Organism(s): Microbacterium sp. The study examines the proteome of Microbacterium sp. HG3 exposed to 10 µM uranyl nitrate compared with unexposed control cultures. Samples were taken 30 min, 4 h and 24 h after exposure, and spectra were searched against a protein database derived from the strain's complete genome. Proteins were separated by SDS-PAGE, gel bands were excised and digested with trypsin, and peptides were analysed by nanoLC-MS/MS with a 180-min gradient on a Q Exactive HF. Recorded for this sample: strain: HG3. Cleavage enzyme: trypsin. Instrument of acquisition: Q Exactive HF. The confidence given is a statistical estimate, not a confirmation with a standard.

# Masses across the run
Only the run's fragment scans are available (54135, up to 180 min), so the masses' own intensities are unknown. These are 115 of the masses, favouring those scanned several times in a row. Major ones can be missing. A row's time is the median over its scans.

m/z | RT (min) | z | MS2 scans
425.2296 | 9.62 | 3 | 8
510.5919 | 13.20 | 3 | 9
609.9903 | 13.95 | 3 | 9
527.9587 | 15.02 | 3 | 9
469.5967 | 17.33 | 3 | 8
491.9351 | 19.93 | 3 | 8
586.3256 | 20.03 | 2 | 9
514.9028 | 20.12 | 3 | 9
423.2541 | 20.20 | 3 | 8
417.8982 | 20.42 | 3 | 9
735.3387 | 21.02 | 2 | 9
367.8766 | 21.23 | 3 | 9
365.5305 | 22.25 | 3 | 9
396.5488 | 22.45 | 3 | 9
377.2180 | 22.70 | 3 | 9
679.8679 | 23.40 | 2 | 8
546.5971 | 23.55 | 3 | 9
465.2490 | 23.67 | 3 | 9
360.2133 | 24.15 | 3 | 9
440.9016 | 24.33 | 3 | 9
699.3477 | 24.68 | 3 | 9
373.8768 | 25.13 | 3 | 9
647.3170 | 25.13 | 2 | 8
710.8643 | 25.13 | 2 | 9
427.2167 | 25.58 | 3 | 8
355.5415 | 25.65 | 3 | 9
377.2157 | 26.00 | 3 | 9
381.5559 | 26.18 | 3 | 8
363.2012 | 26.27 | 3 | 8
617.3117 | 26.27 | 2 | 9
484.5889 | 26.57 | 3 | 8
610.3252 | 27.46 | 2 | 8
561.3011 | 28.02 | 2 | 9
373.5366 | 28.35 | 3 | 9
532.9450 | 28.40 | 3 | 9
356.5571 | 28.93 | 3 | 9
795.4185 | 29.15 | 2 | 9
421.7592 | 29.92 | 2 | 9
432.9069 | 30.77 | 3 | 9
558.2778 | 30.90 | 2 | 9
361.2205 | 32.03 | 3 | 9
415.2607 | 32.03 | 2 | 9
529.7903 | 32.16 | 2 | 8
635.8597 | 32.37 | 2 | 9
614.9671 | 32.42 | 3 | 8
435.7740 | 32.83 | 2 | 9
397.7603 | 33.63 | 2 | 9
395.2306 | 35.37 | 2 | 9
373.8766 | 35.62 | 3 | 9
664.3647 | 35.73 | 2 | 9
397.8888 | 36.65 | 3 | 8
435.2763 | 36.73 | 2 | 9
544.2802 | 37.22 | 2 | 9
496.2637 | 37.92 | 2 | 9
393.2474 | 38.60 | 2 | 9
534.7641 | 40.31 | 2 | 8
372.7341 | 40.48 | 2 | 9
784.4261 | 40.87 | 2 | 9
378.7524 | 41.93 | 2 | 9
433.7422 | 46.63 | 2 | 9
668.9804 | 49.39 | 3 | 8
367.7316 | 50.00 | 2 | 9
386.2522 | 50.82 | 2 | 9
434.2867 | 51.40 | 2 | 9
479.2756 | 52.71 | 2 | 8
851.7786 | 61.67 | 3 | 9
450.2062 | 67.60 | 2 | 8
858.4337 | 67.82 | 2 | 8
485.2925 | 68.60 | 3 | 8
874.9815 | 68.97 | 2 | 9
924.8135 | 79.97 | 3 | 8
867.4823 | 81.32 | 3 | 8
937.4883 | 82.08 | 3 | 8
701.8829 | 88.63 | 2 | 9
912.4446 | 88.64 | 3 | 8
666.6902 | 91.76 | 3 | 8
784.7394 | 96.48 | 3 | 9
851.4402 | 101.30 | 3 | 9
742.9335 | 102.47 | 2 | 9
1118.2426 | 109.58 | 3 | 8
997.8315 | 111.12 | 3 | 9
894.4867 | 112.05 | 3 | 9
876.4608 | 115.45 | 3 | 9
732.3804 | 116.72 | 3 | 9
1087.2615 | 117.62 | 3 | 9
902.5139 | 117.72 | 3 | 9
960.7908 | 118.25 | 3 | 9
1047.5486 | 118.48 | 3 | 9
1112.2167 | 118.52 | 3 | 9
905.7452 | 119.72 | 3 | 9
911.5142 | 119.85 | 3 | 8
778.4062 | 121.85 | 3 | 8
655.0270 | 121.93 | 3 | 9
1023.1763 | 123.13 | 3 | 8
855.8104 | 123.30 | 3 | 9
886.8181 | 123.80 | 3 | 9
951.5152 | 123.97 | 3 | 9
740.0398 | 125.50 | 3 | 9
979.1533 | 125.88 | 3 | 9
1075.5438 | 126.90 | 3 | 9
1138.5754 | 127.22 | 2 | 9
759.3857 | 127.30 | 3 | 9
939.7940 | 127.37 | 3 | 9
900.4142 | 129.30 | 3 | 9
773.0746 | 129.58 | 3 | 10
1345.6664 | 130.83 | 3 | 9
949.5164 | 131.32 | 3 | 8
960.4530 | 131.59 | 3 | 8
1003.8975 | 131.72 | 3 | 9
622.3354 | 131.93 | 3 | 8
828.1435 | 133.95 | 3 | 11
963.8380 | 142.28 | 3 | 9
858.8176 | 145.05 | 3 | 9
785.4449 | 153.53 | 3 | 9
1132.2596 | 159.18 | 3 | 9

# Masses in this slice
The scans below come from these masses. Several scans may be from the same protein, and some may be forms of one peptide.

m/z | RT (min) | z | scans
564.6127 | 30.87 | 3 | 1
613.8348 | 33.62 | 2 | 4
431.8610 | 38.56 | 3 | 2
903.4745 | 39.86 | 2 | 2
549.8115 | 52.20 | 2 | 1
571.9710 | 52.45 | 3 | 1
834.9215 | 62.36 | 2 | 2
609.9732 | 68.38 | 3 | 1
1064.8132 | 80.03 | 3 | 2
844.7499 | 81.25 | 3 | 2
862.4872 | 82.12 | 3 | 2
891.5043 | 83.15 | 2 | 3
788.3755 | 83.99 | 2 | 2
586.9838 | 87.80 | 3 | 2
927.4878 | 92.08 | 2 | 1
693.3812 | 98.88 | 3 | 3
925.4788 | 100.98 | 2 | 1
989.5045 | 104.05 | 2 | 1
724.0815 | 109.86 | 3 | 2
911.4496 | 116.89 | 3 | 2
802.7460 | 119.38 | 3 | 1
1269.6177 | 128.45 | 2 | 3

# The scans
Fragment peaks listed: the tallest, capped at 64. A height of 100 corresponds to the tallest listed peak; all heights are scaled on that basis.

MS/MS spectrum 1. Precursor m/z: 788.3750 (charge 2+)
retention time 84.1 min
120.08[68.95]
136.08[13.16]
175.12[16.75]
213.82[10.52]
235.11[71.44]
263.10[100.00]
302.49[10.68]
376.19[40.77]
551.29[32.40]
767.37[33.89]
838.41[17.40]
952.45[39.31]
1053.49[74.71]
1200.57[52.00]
Best hit: DFLFTNATDYAAAR
Conf.: secure, 99%
Alternative assignments: none
Peaks accounted for: 120.08 (imm F), 136.08 (imm Y), 175.12 (y1), 235.11 (a2), 263.10 (b2), 376.19 (b3), 551.29 (y5), 767.37 (y7), 838.41 (y8), 952.45 (y9), 1053.49 (y10), 1200.57 (y11)

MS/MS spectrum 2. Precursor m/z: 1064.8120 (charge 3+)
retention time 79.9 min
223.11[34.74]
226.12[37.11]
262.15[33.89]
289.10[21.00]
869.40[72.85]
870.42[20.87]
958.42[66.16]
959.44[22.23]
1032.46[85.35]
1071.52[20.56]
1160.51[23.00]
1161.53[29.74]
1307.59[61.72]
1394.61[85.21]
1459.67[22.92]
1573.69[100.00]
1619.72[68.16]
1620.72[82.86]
Best hit: SYGIDEHGVLC[+57.0215]QVDPQSFQYSEEYVSR
Conf.: probable, 90%
Alternative assignments: none
Peaks accounted for: 223.11 (a2), 226.12 (PQ internal), 262.15 (y2), 289.10 (C[+57.0215]Q internal), 869.40 (y7), 958.42 (b9), 1032.46 (y8), 1071.52 (b10), 1160.51 (y9), 1161.53 (y9 isotope), 1307.59 (y10), 1394.61 (y11), 1573.69 (b14), 1619.72 (y13), 1620.72 (y13 isotope)

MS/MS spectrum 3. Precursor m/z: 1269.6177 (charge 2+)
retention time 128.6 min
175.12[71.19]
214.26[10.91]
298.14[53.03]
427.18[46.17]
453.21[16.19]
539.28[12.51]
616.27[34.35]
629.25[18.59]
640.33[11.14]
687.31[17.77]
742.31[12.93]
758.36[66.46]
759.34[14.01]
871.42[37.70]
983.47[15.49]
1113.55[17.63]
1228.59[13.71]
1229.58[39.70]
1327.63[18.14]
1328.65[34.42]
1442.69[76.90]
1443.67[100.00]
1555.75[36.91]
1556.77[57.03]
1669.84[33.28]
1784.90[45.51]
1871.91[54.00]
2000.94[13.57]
Best hit: AGLPAEESDLIDVDELIAAYYDR
Conf.: uncertain, 50%
Alternative assignments: AGLPAEDTDLIDVDELIAAYYDR (outside chance, 35%)
Different peptides fit this precursor.
Source protein: Phosphoglucomutase, alpha-D-glucose phosphate-specific (pgm, A0A4Y4BDR8, Microbacterium maritypicum), if the peptide is right
Peaks accounted for (best match): 175.12 (y1), 298.14 (PAE internal), 427.18 (PAEE internal), 453.21 (y3), 539.28 (b6), 616.27 (y4), 629.25 (PAEESD internal), 687.31 (y5), 758.36 (y6), 871.42 (y7), 983.47 (b10), 1113.55 (y9), 1228.59 (y10), 1327.63 (y11), 1442.69 (y12), 1555.75 (y13)

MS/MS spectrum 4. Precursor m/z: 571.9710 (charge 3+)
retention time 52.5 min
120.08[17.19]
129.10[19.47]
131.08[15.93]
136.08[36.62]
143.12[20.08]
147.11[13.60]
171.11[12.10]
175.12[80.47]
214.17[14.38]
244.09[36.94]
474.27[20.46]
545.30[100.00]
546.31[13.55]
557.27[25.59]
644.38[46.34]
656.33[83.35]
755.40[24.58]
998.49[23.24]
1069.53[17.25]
Best hit: no confident match
Seems to contain ions of: GRDVEVVAGDAVAIADR, charge 3, m/z 571.64; its peaks: 175.12 (y1), 474.27 (y4), 545.30 (y5), 557.27 (b5), 644.38 (y6), 656.33 (b6), 755.40 (b7), 998.49 (b10), 1069.53 (b11)

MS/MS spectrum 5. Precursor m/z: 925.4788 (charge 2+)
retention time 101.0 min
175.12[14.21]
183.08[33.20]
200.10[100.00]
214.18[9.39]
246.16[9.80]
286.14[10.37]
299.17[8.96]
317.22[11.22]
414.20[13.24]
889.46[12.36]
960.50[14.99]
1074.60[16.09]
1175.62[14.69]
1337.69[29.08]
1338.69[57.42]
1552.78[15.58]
Best hit: AQVDVYTLAENVTEGLK
Conf.: probable, 90%
Alternative assignments: none
Source protein: Flavodoxin-dependent (E)-4-hydroxy-3-methylbut-2-enyl-diphosphate synthase (ispG, A0ACD4B218, Microbacterium maritypicum)
Peaks accounted for: 183.08 (b2-17), 200.10 (b2), 299.17 (b3), 317.22 (y3), 414.20 (b4), 889.46 (y8), 960.50 (y9), 1337.69 (y12)

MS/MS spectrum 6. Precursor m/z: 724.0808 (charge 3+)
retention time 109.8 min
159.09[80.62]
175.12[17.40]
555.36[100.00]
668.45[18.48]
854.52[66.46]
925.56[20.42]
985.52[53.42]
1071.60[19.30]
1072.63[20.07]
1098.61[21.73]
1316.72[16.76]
Best hit: AGYIRPQAAGIFAWLPLGLR
Conf.: probable, 90%
Alternative assignments: none
Source protein: Proline--tRNA ligase (NMQ05_10590, A0ACD4B1R3, Microbacterium maritypicum)
Peaks accounted for: 159.09 (imm W), 175.12 (y1), 555.36 (y5), 668.45 (y6), 854.52 (y7), 925.56 (y8), 985.52 (b10), 1072.63 (y9), 1098.61 (b11), 1316.72 (b13)

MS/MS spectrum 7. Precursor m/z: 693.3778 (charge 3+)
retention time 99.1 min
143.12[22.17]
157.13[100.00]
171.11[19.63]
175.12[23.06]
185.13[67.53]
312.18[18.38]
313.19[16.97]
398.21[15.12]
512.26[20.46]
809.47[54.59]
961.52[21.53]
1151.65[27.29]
Best hit: ALLGSADADIQTIALLAEHR
Conf.: probable, 90%
Alternative assignments: none
Peaks accounted for: 143.12 (LG-28 internal), 157.13 (a2), 171.11 (LG internal), 175.12 (y1), 185.13 (b2), 312.18 (y2), 512.26 (y4), 809.47 (y7), 1151.65 (y10)

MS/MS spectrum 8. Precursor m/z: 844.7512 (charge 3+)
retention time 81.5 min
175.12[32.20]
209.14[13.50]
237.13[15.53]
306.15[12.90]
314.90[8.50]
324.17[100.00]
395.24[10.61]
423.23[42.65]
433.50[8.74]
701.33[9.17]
Best hit: SVHVLGYLFDPEDEALRAETDR
Conf.: uncertain, 60%
Alternative assignments: none of these (uncertain, 40%)
Peaks accounted for: 175.12 (y1), 209.14 (VH-28 internal), 237.13 (VH internal), 306.15 (b3-18), 324.17 (b3), 395.24 (a4), 423.23 (b4), 701.33 (y12^2)

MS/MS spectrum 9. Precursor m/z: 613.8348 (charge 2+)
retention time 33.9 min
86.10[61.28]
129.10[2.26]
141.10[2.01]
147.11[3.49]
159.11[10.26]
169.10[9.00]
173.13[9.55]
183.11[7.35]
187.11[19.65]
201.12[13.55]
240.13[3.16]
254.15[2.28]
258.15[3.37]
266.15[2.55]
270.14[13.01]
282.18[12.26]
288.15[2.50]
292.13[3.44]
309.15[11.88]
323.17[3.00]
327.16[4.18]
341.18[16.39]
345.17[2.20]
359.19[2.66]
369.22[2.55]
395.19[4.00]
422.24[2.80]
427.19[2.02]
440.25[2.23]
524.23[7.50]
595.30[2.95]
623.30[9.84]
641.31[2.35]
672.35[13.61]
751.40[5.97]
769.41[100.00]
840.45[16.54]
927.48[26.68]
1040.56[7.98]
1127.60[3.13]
Best hit: VSLSAPPAEEVK
Conf.: secure, 99%
Alternative assignments: none
Source protein: Flavodoxin-dependent (E)-4-hydroxy-3-methylbut-2-enyl-diphosphate synthase (ispG, A0ACD4B218, Microbacterium maritypicum)
Peaks accounted for: 86.10 (imm L/I), 129.10 (y1-18), 147.11 (y1), 159.11 (a2), 169.10 (b2-18), 173.13 (SL-28 internal), 183.11 (SL-18 internal), 187.11 (b2), 201.12 (SL internal), 266.15 (APP internal), 270.14 (SLS-18 internal), 282.18 (b3-18), 288.15 (SLS internal), 359.19 (SLSA internal), 369.22 (b4-18), 395.19 (PPAE internal), 440.25 (b5-18), 524.23 (PPAEE internal), 623.30 (PPAEEV internal), 672.35 (y6), 751.40 (y7-18), 769.41 (y7), 840.45 (y8), 927.48 (y9), 1040.56 (y10), 1127.60 (y11)

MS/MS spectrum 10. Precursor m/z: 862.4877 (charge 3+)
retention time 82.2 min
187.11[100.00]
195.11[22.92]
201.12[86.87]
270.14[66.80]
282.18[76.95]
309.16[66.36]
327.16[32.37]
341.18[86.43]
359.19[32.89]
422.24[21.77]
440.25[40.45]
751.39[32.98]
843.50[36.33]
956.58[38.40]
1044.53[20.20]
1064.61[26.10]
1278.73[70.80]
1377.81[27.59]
Best hit: VSLSAPPAEEVKVGHQILQSLNLR
Conf.: probable, 90%
Alternative assignments: none
Source protein: Flavodoxin-dependent (E)-4-hydroxy-3-methylbut-2-enyl-diphosphate synthase (ispG, A0ACD4B218, Microbacterium maritypicum)
Peaks accounted for: 187.11 (b2), 195.11 (PP internal), 201.12 (SL internal), 282.18 (b3-18), 359.19 (SLSA internal), 440.25 (b5-18), 751.39 (b15^2), 843.50 (y7), 956.58 (y8), 1064.61 (y19^2), 1278.73 (y11), 1377.81 (y12)

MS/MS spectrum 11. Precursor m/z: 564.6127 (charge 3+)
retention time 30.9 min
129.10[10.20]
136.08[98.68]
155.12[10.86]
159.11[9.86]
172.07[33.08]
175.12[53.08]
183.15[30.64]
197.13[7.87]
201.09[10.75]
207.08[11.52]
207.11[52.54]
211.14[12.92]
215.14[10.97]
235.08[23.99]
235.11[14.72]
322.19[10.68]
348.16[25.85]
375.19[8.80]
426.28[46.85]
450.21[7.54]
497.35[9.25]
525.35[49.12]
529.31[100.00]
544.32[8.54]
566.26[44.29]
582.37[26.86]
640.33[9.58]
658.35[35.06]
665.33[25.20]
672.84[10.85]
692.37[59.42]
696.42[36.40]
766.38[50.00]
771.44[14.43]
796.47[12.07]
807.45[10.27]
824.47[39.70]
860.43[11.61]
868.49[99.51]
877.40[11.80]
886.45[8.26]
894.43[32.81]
Best hit: M[+15.9949]SIAAGERPLAEMGSR
Conf.: probable, 90%
Alternative assignments: none
Source protein: Nicotinate phosphoribosyltransferase (MLI01_11820, A0A4Y4B7V3, Microbacterium maritypicum)
Peaks accounted for: 175.12 (y1), 207.08 (a2), 235.08 (b2), 348.16 (b3), 450.21 (y4), 672.84 (y13^2), 860.43 (y8)
Likely also present: RVAVVGNQPLEPSAVR, charge 3, m/z 564.66; its peaks: 426.28 (b4), 529.31 (y5), 582.37 (b6), 658.35 (y6), 696.42 (b7), 771.44 (y7), 824.47 (b8), 868.49 (y8)

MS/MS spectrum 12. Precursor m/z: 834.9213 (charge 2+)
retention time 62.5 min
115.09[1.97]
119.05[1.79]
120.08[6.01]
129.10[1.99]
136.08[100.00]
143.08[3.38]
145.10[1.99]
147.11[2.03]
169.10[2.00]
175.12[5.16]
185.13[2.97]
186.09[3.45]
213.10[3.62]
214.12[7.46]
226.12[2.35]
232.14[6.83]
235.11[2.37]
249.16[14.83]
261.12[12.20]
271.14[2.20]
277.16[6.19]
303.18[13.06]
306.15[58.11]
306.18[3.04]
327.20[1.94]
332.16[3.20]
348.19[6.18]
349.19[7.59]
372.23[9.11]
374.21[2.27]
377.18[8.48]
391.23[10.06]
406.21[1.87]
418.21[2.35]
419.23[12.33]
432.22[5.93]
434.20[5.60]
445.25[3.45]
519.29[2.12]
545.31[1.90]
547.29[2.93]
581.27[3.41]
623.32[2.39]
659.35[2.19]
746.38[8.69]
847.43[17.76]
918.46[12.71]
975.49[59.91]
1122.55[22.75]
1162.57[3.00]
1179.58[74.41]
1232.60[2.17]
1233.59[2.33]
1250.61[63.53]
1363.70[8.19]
Best hit: AAYIAGFGATSNLEAGR
Conf.: secure, 99%
Alternative assignments: none
Source protein: Nicotinate phosphoribosyltransferase (MLI01_11820, A0A4Y4B7V3, Microbacterium maritypicum)
Peaks accounted for: 115.09 (a2), 120.08 (imm F), 136.08 (imm Y), 143.08 (b2), 175.12 (y1), 185.13 (IA internal), 232.14 (y2), 235.11 (AY internal), 249.16 (YI-28 internal), 277.16 (YI internal), 303.18 (y3), 306.15 (b3), 348.19 (AYI internal), 377.18 (FGAT internal), 391.23 (a4), 419.23 (b4), 432.22 (y4), 519.29 (a6), 547.29 (b6), 659.35 (y6), 746.38 (y7), 847.43 (y8), 918.46 (y9), 975.49 (y10), 1122.55 (y11), 1179.58 (y12), 1232.60 (y13-18), 1233.59 (y13-17), 1250.61 (y13), 1363.70 (y14)

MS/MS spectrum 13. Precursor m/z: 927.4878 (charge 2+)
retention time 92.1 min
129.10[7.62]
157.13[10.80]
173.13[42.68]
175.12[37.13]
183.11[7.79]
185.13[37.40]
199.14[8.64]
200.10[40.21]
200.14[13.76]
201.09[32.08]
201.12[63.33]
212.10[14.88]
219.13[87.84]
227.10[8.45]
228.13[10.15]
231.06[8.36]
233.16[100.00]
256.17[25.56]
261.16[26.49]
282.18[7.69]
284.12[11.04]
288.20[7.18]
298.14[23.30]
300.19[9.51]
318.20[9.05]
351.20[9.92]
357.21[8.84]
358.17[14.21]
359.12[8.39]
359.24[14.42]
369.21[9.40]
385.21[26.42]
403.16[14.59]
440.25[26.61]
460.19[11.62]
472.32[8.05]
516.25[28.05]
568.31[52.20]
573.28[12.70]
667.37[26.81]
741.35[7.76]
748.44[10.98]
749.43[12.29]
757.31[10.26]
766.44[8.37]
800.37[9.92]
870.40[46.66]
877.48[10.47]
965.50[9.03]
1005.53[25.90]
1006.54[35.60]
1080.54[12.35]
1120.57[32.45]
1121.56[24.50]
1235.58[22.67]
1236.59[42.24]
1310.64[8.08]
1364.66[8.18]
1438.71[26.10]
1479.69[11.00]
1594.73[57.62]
Best hit: IAAEMGPEAPLGTAQVVTV
Conf.: secure, 99%
Alternative assignments: none
Source protein: Flavodoxin-dependent (E)-4-hydroxy-3-methylbut-2-enyl-diphosphate synthase (ispG, A0ACD4B218, Microbacterium maritypicum)
Peaks accounted for: 157.13 (a2), 185.13 (b2), 201.12 (y2-18), 219.13 (y2), 256.17 (b3), 284.12 (GPE internal), 298.14 (PEA internal), 300.19 (y3-18), 318.20 (y3), 357.21 (a4), 358.17 (GTAQ internal), 369.21 (PLGT internal), 385.21 (b4), 403.16 (AAEM internal), 440.25 (PLGTA internal), 516.25 (b5), 568.31 (PLGTAQ internal), 573.28 (b6), 870.40 (b9), 1080.54 (b11)

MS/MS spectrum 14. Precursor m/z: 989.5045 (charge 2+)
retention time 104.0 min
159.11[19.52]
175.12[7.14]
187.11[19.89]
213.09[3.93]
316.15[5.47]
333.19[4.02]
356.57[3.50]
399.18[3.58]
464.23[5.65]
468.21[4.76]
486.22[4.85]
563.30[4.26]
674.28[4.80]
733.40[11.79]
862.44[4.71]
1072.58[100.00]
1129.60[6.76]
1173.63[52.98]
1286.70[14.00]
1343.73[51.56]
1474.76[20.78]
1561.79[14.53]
Best hit: SVETSMGLTPLEGLVMGTR
Conf.: secure, 99%
Alternative assignments: none
Source protein: Acetate kinase (ackA, A0AAJ5V9T1, Microbacterium maritypicum)
Peaks accounted for: 159.11 (a2), 175.12 (y1), 187.11 (b2), 316.15 (b3), 333.19 (y3), 399.18 (b4-18), 464.23 (y4), 486.22 (b5-18), 563.30 (y5), 674.28 (b7-18), 733.40 (y7), 862.44 (y8), 1072.58 (y10), 1173.63 (y11), 1286.70 (y12), 1343.73 (y13), 1474.76 (y14), 1561.79 (y15)

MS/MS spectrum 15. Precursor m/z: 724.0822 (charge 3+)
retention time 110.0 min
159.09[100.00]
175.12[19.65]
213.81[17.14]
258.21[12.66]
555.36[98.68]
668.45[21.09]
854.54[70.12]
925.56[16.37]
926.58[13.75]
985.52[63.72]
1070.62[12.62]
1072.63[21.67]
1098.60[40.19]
Same precursor as scan 6 and at about the same time. Shared peaks include scan 6's b10, b11, y1, y5, y6, y7, y8 and y9.
Best hit: AGYIRPQAAGIFAWLPLGLR
Conf.: probable, 90%
Alternative assignments: none
Source protein: Proline--tRNA ligase (NMQ05_10590, A0ACD4B1R3, Microbacterium maritypicum)
Peaks accounted for: 159.09 (imm W), 175.12 (y1), 555.36 (y5), 668.45 (y6), 854.54 (y7), 925.56 (y8), 985.52 (b10), 1072.63 (y9), 1098.60 (b11)

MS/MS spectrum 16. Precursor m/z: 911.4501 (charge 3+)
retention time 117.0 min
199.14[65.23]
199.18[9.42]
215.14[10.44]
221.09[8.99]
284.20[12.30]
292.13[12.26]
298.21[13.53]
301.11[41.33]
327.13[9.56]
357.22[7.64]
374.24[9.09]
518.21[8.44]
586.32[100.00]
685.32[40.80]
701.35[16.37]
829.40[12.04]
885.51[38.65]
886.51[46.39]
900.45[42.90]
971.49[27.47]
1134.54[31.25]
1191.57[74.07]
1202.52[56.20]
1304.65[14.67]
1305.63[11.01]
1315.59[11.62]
Best hit: NGEVDAVTTDEAILLGYAAQDPDNLK
Conf.: secure, 99%
Alternative assignments: none
Source protein: ABC transporter substrate-binding protein (MTE01_06400, A0A4Y3QHR8, Microbacterium testaceum)
Peaks accounted for: 221.09 (GY internal), 284.20 (LLG internal), 292.13 (GYA internal), 298.21 (AIL internal), 301.11 (b3), 327.13 (PDN internal), 357.22 (y3-17), 374.24 (y3), 586.32 (y5), 685.32 (b7), 701.35 (y6), 829.40 (y7), 900.45 (y8), 971.49 (y9), 1134.54 (y10), 1191.57 (y11), 1202.52 (b12), 1304.65 (y12), 1315.59 (b13)

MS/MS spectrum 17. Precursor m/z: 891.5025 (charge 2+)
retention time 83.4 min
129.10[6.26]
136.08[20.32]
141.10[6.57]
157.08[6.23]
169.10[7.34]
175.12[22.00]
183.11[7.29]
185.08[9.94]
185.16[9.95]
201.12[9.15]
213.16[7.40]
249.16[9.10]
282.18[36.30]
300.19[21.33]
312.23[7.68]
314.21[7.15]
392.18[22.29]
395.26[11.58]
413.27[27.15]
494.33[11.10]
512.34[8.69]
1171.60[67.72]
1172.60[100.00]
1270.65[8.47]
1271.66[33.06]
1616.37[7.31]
Best hit: VTVLVVPTDEELQIAR
Conf.: probable, 90%
Alternative assignments: none
Source protein: Acetate kinase (ackA, A0AAJ5V9T1, Microbacterium maritypicum)
Peaks accounted for: 175.12 (y1), 183.11 (b2-18), 185.16 (VL-28 internal), 201.12 (b2), 213.16 (VL internal), 282.18 (b3-18), 300.19 (b3), 312.23 (VLV internal), 314.21 (TVL internal), 395.26 (b4-18), 413.27 (b4), 494.33 (b5-18), 512.34 (b5), 1171.60 (y10), 1270.65 (y11)

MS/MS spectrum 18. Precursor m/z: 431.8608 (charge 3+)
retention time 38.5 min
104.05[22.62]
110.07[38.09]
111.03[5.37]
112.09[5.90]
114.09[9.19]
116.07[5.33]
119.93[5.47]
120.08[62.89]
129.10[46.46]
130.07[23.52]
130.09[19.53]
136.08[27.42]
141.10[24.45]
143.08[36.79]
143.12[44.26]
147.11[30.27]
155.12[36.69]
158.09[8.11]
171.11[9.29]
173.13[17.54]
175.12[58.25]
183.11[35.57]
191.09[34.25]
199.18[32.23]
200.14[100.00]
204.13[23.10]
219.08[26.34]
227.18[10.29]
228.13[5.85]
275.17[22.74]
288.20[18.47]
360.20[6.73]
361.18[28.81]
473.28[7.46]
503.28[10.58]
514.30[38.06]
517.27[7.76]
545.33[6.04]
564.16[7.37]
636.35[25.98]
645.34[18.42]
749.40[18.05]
Best hit: no peptide assigned

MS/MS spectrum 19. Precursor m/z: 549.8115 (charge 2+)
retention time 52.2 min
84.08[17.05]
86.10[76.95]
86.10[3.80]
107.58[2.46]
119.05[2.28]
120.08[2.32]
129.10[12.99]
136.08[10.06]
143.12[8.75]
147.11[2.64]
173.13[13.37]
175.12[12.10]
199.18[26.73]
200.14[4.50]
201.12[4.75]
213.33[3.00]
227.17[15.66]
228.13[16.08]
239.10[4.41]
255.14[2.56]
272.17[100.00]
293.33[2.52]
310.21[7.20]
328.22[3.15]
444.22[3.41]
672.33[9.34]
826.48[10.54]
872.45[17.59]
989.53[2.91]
Best hit: ILTVLDGDPR
Conf.: secure, 99%
Alternative assignments: none
Peaks accounted for: 86.10 (imm L/I), 173.13 (TV-28 internal), 175.12 (y1), 199.18 (a2), 201.12 (TV internal), 227.17 (b2), 255.14 (y2-17), 272.17 (y2), 310.21 (b3-18), 328.22 (b3), 444.22 (y4), 672.33 (y6), 872.45 (y8)

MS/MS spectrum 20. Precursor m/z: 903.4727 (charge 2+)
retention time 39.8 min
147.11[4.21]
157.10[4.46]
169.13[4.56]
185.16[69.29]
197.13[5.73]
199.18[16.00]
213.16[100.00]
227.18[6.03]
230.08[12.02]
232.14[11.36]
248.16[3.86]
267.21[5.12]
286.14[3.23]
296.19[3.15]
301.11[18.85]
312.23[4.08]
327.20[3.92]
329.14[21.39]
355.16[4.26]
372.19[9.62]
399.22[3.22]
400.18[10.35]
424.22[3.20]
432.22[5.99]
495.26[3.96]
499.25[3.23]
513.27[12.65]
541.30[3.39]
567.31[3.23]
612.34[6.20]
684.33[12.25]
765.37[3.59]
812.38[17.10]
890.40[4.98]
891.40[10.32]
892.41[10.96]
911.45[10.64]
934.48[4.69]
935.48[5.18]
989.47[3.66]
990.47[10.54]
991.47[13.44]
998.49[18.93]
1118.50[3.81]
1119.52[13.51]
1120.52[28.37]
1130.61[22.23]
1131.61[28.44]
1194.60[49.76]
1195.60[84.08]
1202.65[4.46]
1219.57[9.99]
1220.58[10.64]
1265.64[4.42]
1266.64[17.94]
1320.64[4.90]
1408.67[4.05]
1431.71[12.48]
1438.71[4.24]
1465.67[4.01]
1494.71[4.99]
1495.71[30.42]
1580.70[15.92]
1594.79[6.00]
Best hit: VLVGGDAPVSVQSM[+15.9949]TTTK
Conf.: secure, 99%
Alternative assignments: none
Source protein: Flavodoxin-dependent (E)-4-hydroxy-3-methylbut-2-enyl-diphosphate synthase (ispG, A0ACD4B218, Microbacterium maritypicum)
Peaks accounted for: 147.11 (y1), 185.16 (a2), 213.16 (b2), 230.08 (GGD internal), 248.16 (y2), 301.11 (GGDA internal), 312.23 (b3), 327.20 (LVGG internal), 329.14 (VGGD internal), 541.30 (b6), 612.34 (b7), 684.33 (y6), 812.38 (y7), 911.45 (y8), 934.48 (y9-64), 935.48 (y9-64 isotope), 998.49 (y9), 1130.61 (y11-64), 1131.61 (y11-64 isotope), 1194.60 (y11), 1265.64 (y12), 1494.71 (y15)
Likely also present: ILDGSTVEVQNTDAEGR, charge 2, m/z 902.44; its peaks: 227.18 (b2), 232.14 (y2), 399.22 (b4), 432.22 (y4), 890.40 (y8), 989.47 (y9)

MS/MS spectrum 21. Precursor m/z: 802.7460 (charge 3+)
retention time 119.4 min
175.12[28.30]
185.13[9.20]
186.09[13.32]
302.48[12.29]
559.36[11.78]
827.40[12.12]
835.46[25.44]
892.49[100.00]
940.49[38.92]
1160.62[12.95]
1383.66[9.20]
Best hit: NADALRDAISTADSIGFELSALR
Conf.: probable, 90%
Alternative assignments: none
Peaks accounted for: 175.12 (y1), 185.13 (AL internal), 186.09 (b2), 559.36 (y5), 827.40 (b8), 835.46 (y7), 892.49 (y8), 940.49 (b9), 1383.66 (b14-18)

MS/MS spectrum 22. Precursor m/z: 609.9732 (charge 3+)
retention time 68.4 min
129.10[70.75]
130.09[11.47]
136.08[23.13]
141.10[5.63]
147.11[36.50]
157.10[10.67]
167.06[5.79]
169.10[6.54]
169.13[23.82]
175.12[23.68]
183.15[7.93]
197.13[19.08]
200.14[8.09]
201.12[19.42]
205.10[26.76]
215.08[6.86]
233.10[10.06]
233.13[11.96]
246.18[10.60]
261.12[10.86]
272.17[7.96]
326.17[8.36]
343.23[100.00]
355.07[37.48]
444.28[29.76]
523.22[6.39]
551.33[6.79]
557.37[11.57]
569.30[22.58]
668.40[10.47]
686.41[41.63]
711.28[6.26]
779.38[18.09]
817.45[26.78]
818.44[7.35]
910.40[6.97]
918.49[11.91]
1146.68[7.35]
Best hit: KAPYFDGMTMELTPVK
Conf.: secure, 99%
Alternative assignments: none
Peaks accounted for: 129.10 (y1-18), 130.09 (y1-17), 136.08 (imm Y), 141.10 (AP-28 internal), 147.11 (y1), 169.10 (AP internal), 169.13 (PV-28 internal), 197.13 (PV internal), 200.14 (b2), 205.10 (MT-28 internal), 215.08 (MT-18 internal), 233.10 (MT internal), 233.13 (PY-28 internal), 246.18 (y2), 261.12 (PY internal), 343.23 (y3), 444.28 (y4), 523.22 (PYFD internal), 557.37 (y5), 668.40 (y6-18), 686.41 (y6), 711.28 (PYFDGM internal), 779.38 (b7), 817.45 (y7), 910.40 (b8), 918.49 (y8)

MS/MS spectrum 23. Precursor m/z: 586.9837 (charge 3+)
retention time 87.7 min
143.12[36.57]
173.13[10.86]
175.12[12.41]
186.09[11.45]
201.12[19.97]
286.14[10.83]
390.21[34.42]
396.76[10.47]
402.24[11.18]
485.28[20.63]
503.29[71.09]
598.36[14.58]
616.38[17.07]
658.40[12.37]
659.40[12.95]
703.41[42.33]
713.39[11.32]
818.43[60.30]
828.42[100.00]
Best hit: RAGLSIDDLDSLLNTR
Conf.: secure, 99%
Alternative assignments: none
Source protein: Acetate kinase (ackA, A0AAJ5V9T1, Microbacterium maritypicum)
Peaks accounted for: 173.13 (LS-28 internal), 175.12 (y1), 201.12 (LS internal), 390.21 (y3), 485.28 (b5), 503.29 (y4), 598.36 (b6), 616.38 (y5), 703.41 (y6), 713.39 (b7), 818.43 (y7), 828.42 (b8)

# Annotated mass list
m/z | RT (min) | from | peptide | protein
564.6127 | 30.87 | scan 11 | M[+15.9949]SIAAGERPLAEMGSR | Nicotinate phosphoribosyltransferase (A0A4Y4B7V3)
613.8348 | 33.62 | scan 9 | VSLSAPPAEEVK | ispG
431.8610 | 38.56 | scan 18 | unlabelled | -
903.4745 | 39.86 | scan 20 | VLVGGDAPVSVQSM[+15.9949]TTTK | ispG
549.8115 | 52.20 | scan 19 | ILTVLDGDPR | -
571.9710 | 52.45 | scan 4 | unlabelled | -
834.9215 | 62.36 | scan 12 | AAYIAGFGATSNLEAGR | Nicotinate phosphoribosyltransferase (A0A4Y4B7V3)
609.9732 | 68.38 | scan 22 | KAPYFDGMTMELTPVK | -
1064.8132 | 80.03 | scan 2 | SYGIDEHGVLC[+57.0215]QVDPQSFQYSEEYVSR | -
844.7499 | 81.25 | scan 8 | SVHVLGYLFDPEDEALRAETDR (uncertain) | -
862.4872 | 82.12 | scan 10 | VSLSAPPAEEVKVGHQILQSLNLR | ispG
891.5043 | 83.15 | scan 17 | VTVLVVPTDEELQIAR | ackA
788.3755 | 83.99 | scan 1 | DFLFTNATDYAAAR | -
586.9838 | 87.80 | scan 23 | RAGLSIDDLDSLLNTR | ackA
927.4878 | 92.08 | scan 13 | IAAEMGPEAPLGTAQVVTV | ispG
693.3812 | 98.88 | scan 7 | ALLGSADADIQTIALLAEHR | -
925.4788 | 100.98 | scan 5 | AQVDVYTLAENVTEGLK | ispG
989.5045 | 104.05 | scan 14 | SVETSMGLTPLEGLVMGTR | ackA
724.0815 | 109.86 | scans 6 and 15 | AGYIRPQAAGIFAWLPLGLR | Proline--tRNA ligase (A0ACD4B1R3)
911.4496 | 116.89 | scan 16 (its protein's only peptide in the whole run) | NGEVDAVTTDEAILLGYAAQDPDNLK | ABC transporter substrate-binding protein (A0A4Y3QHR8) (rests on one peptide)
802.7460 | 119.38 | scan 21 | NADALRDAISTADSIGFELSALR | -
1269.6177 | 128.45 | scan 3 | AGLPAEESDLIDVDELIAAYYDR (uncertain) | pgm, if the peptide is right

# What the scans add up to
- Scans 5, 9, 10, 13 and 20: 5 peptides of Flavodoxin-dependent (E)-4-hydroxy-3-methylbut-2-enyl-diphosphate synthase (ispG, A0ACD4B218, Microbacterium maritypicum). These scans cover residues 29-46, 248-271, 286-302 and 365-383 of its 383 residues.
- Scans 11 and 12: 2 peptides of Nicotinate phosphoribosyltransferase (MLI01_11820, A0A4Y4B7V3, Microbacterium maritypicum). These scans cover residues 143-158 and 171-187 of its 441 residues.
- Scans 14, 17 and 23: 3 peptides of Acetate kinase (ackA, A0AAJ5V9T1, Microbacterium maritypicum). These scans cover residues 233-251, 266-281 and 385-400 of its 406 residues.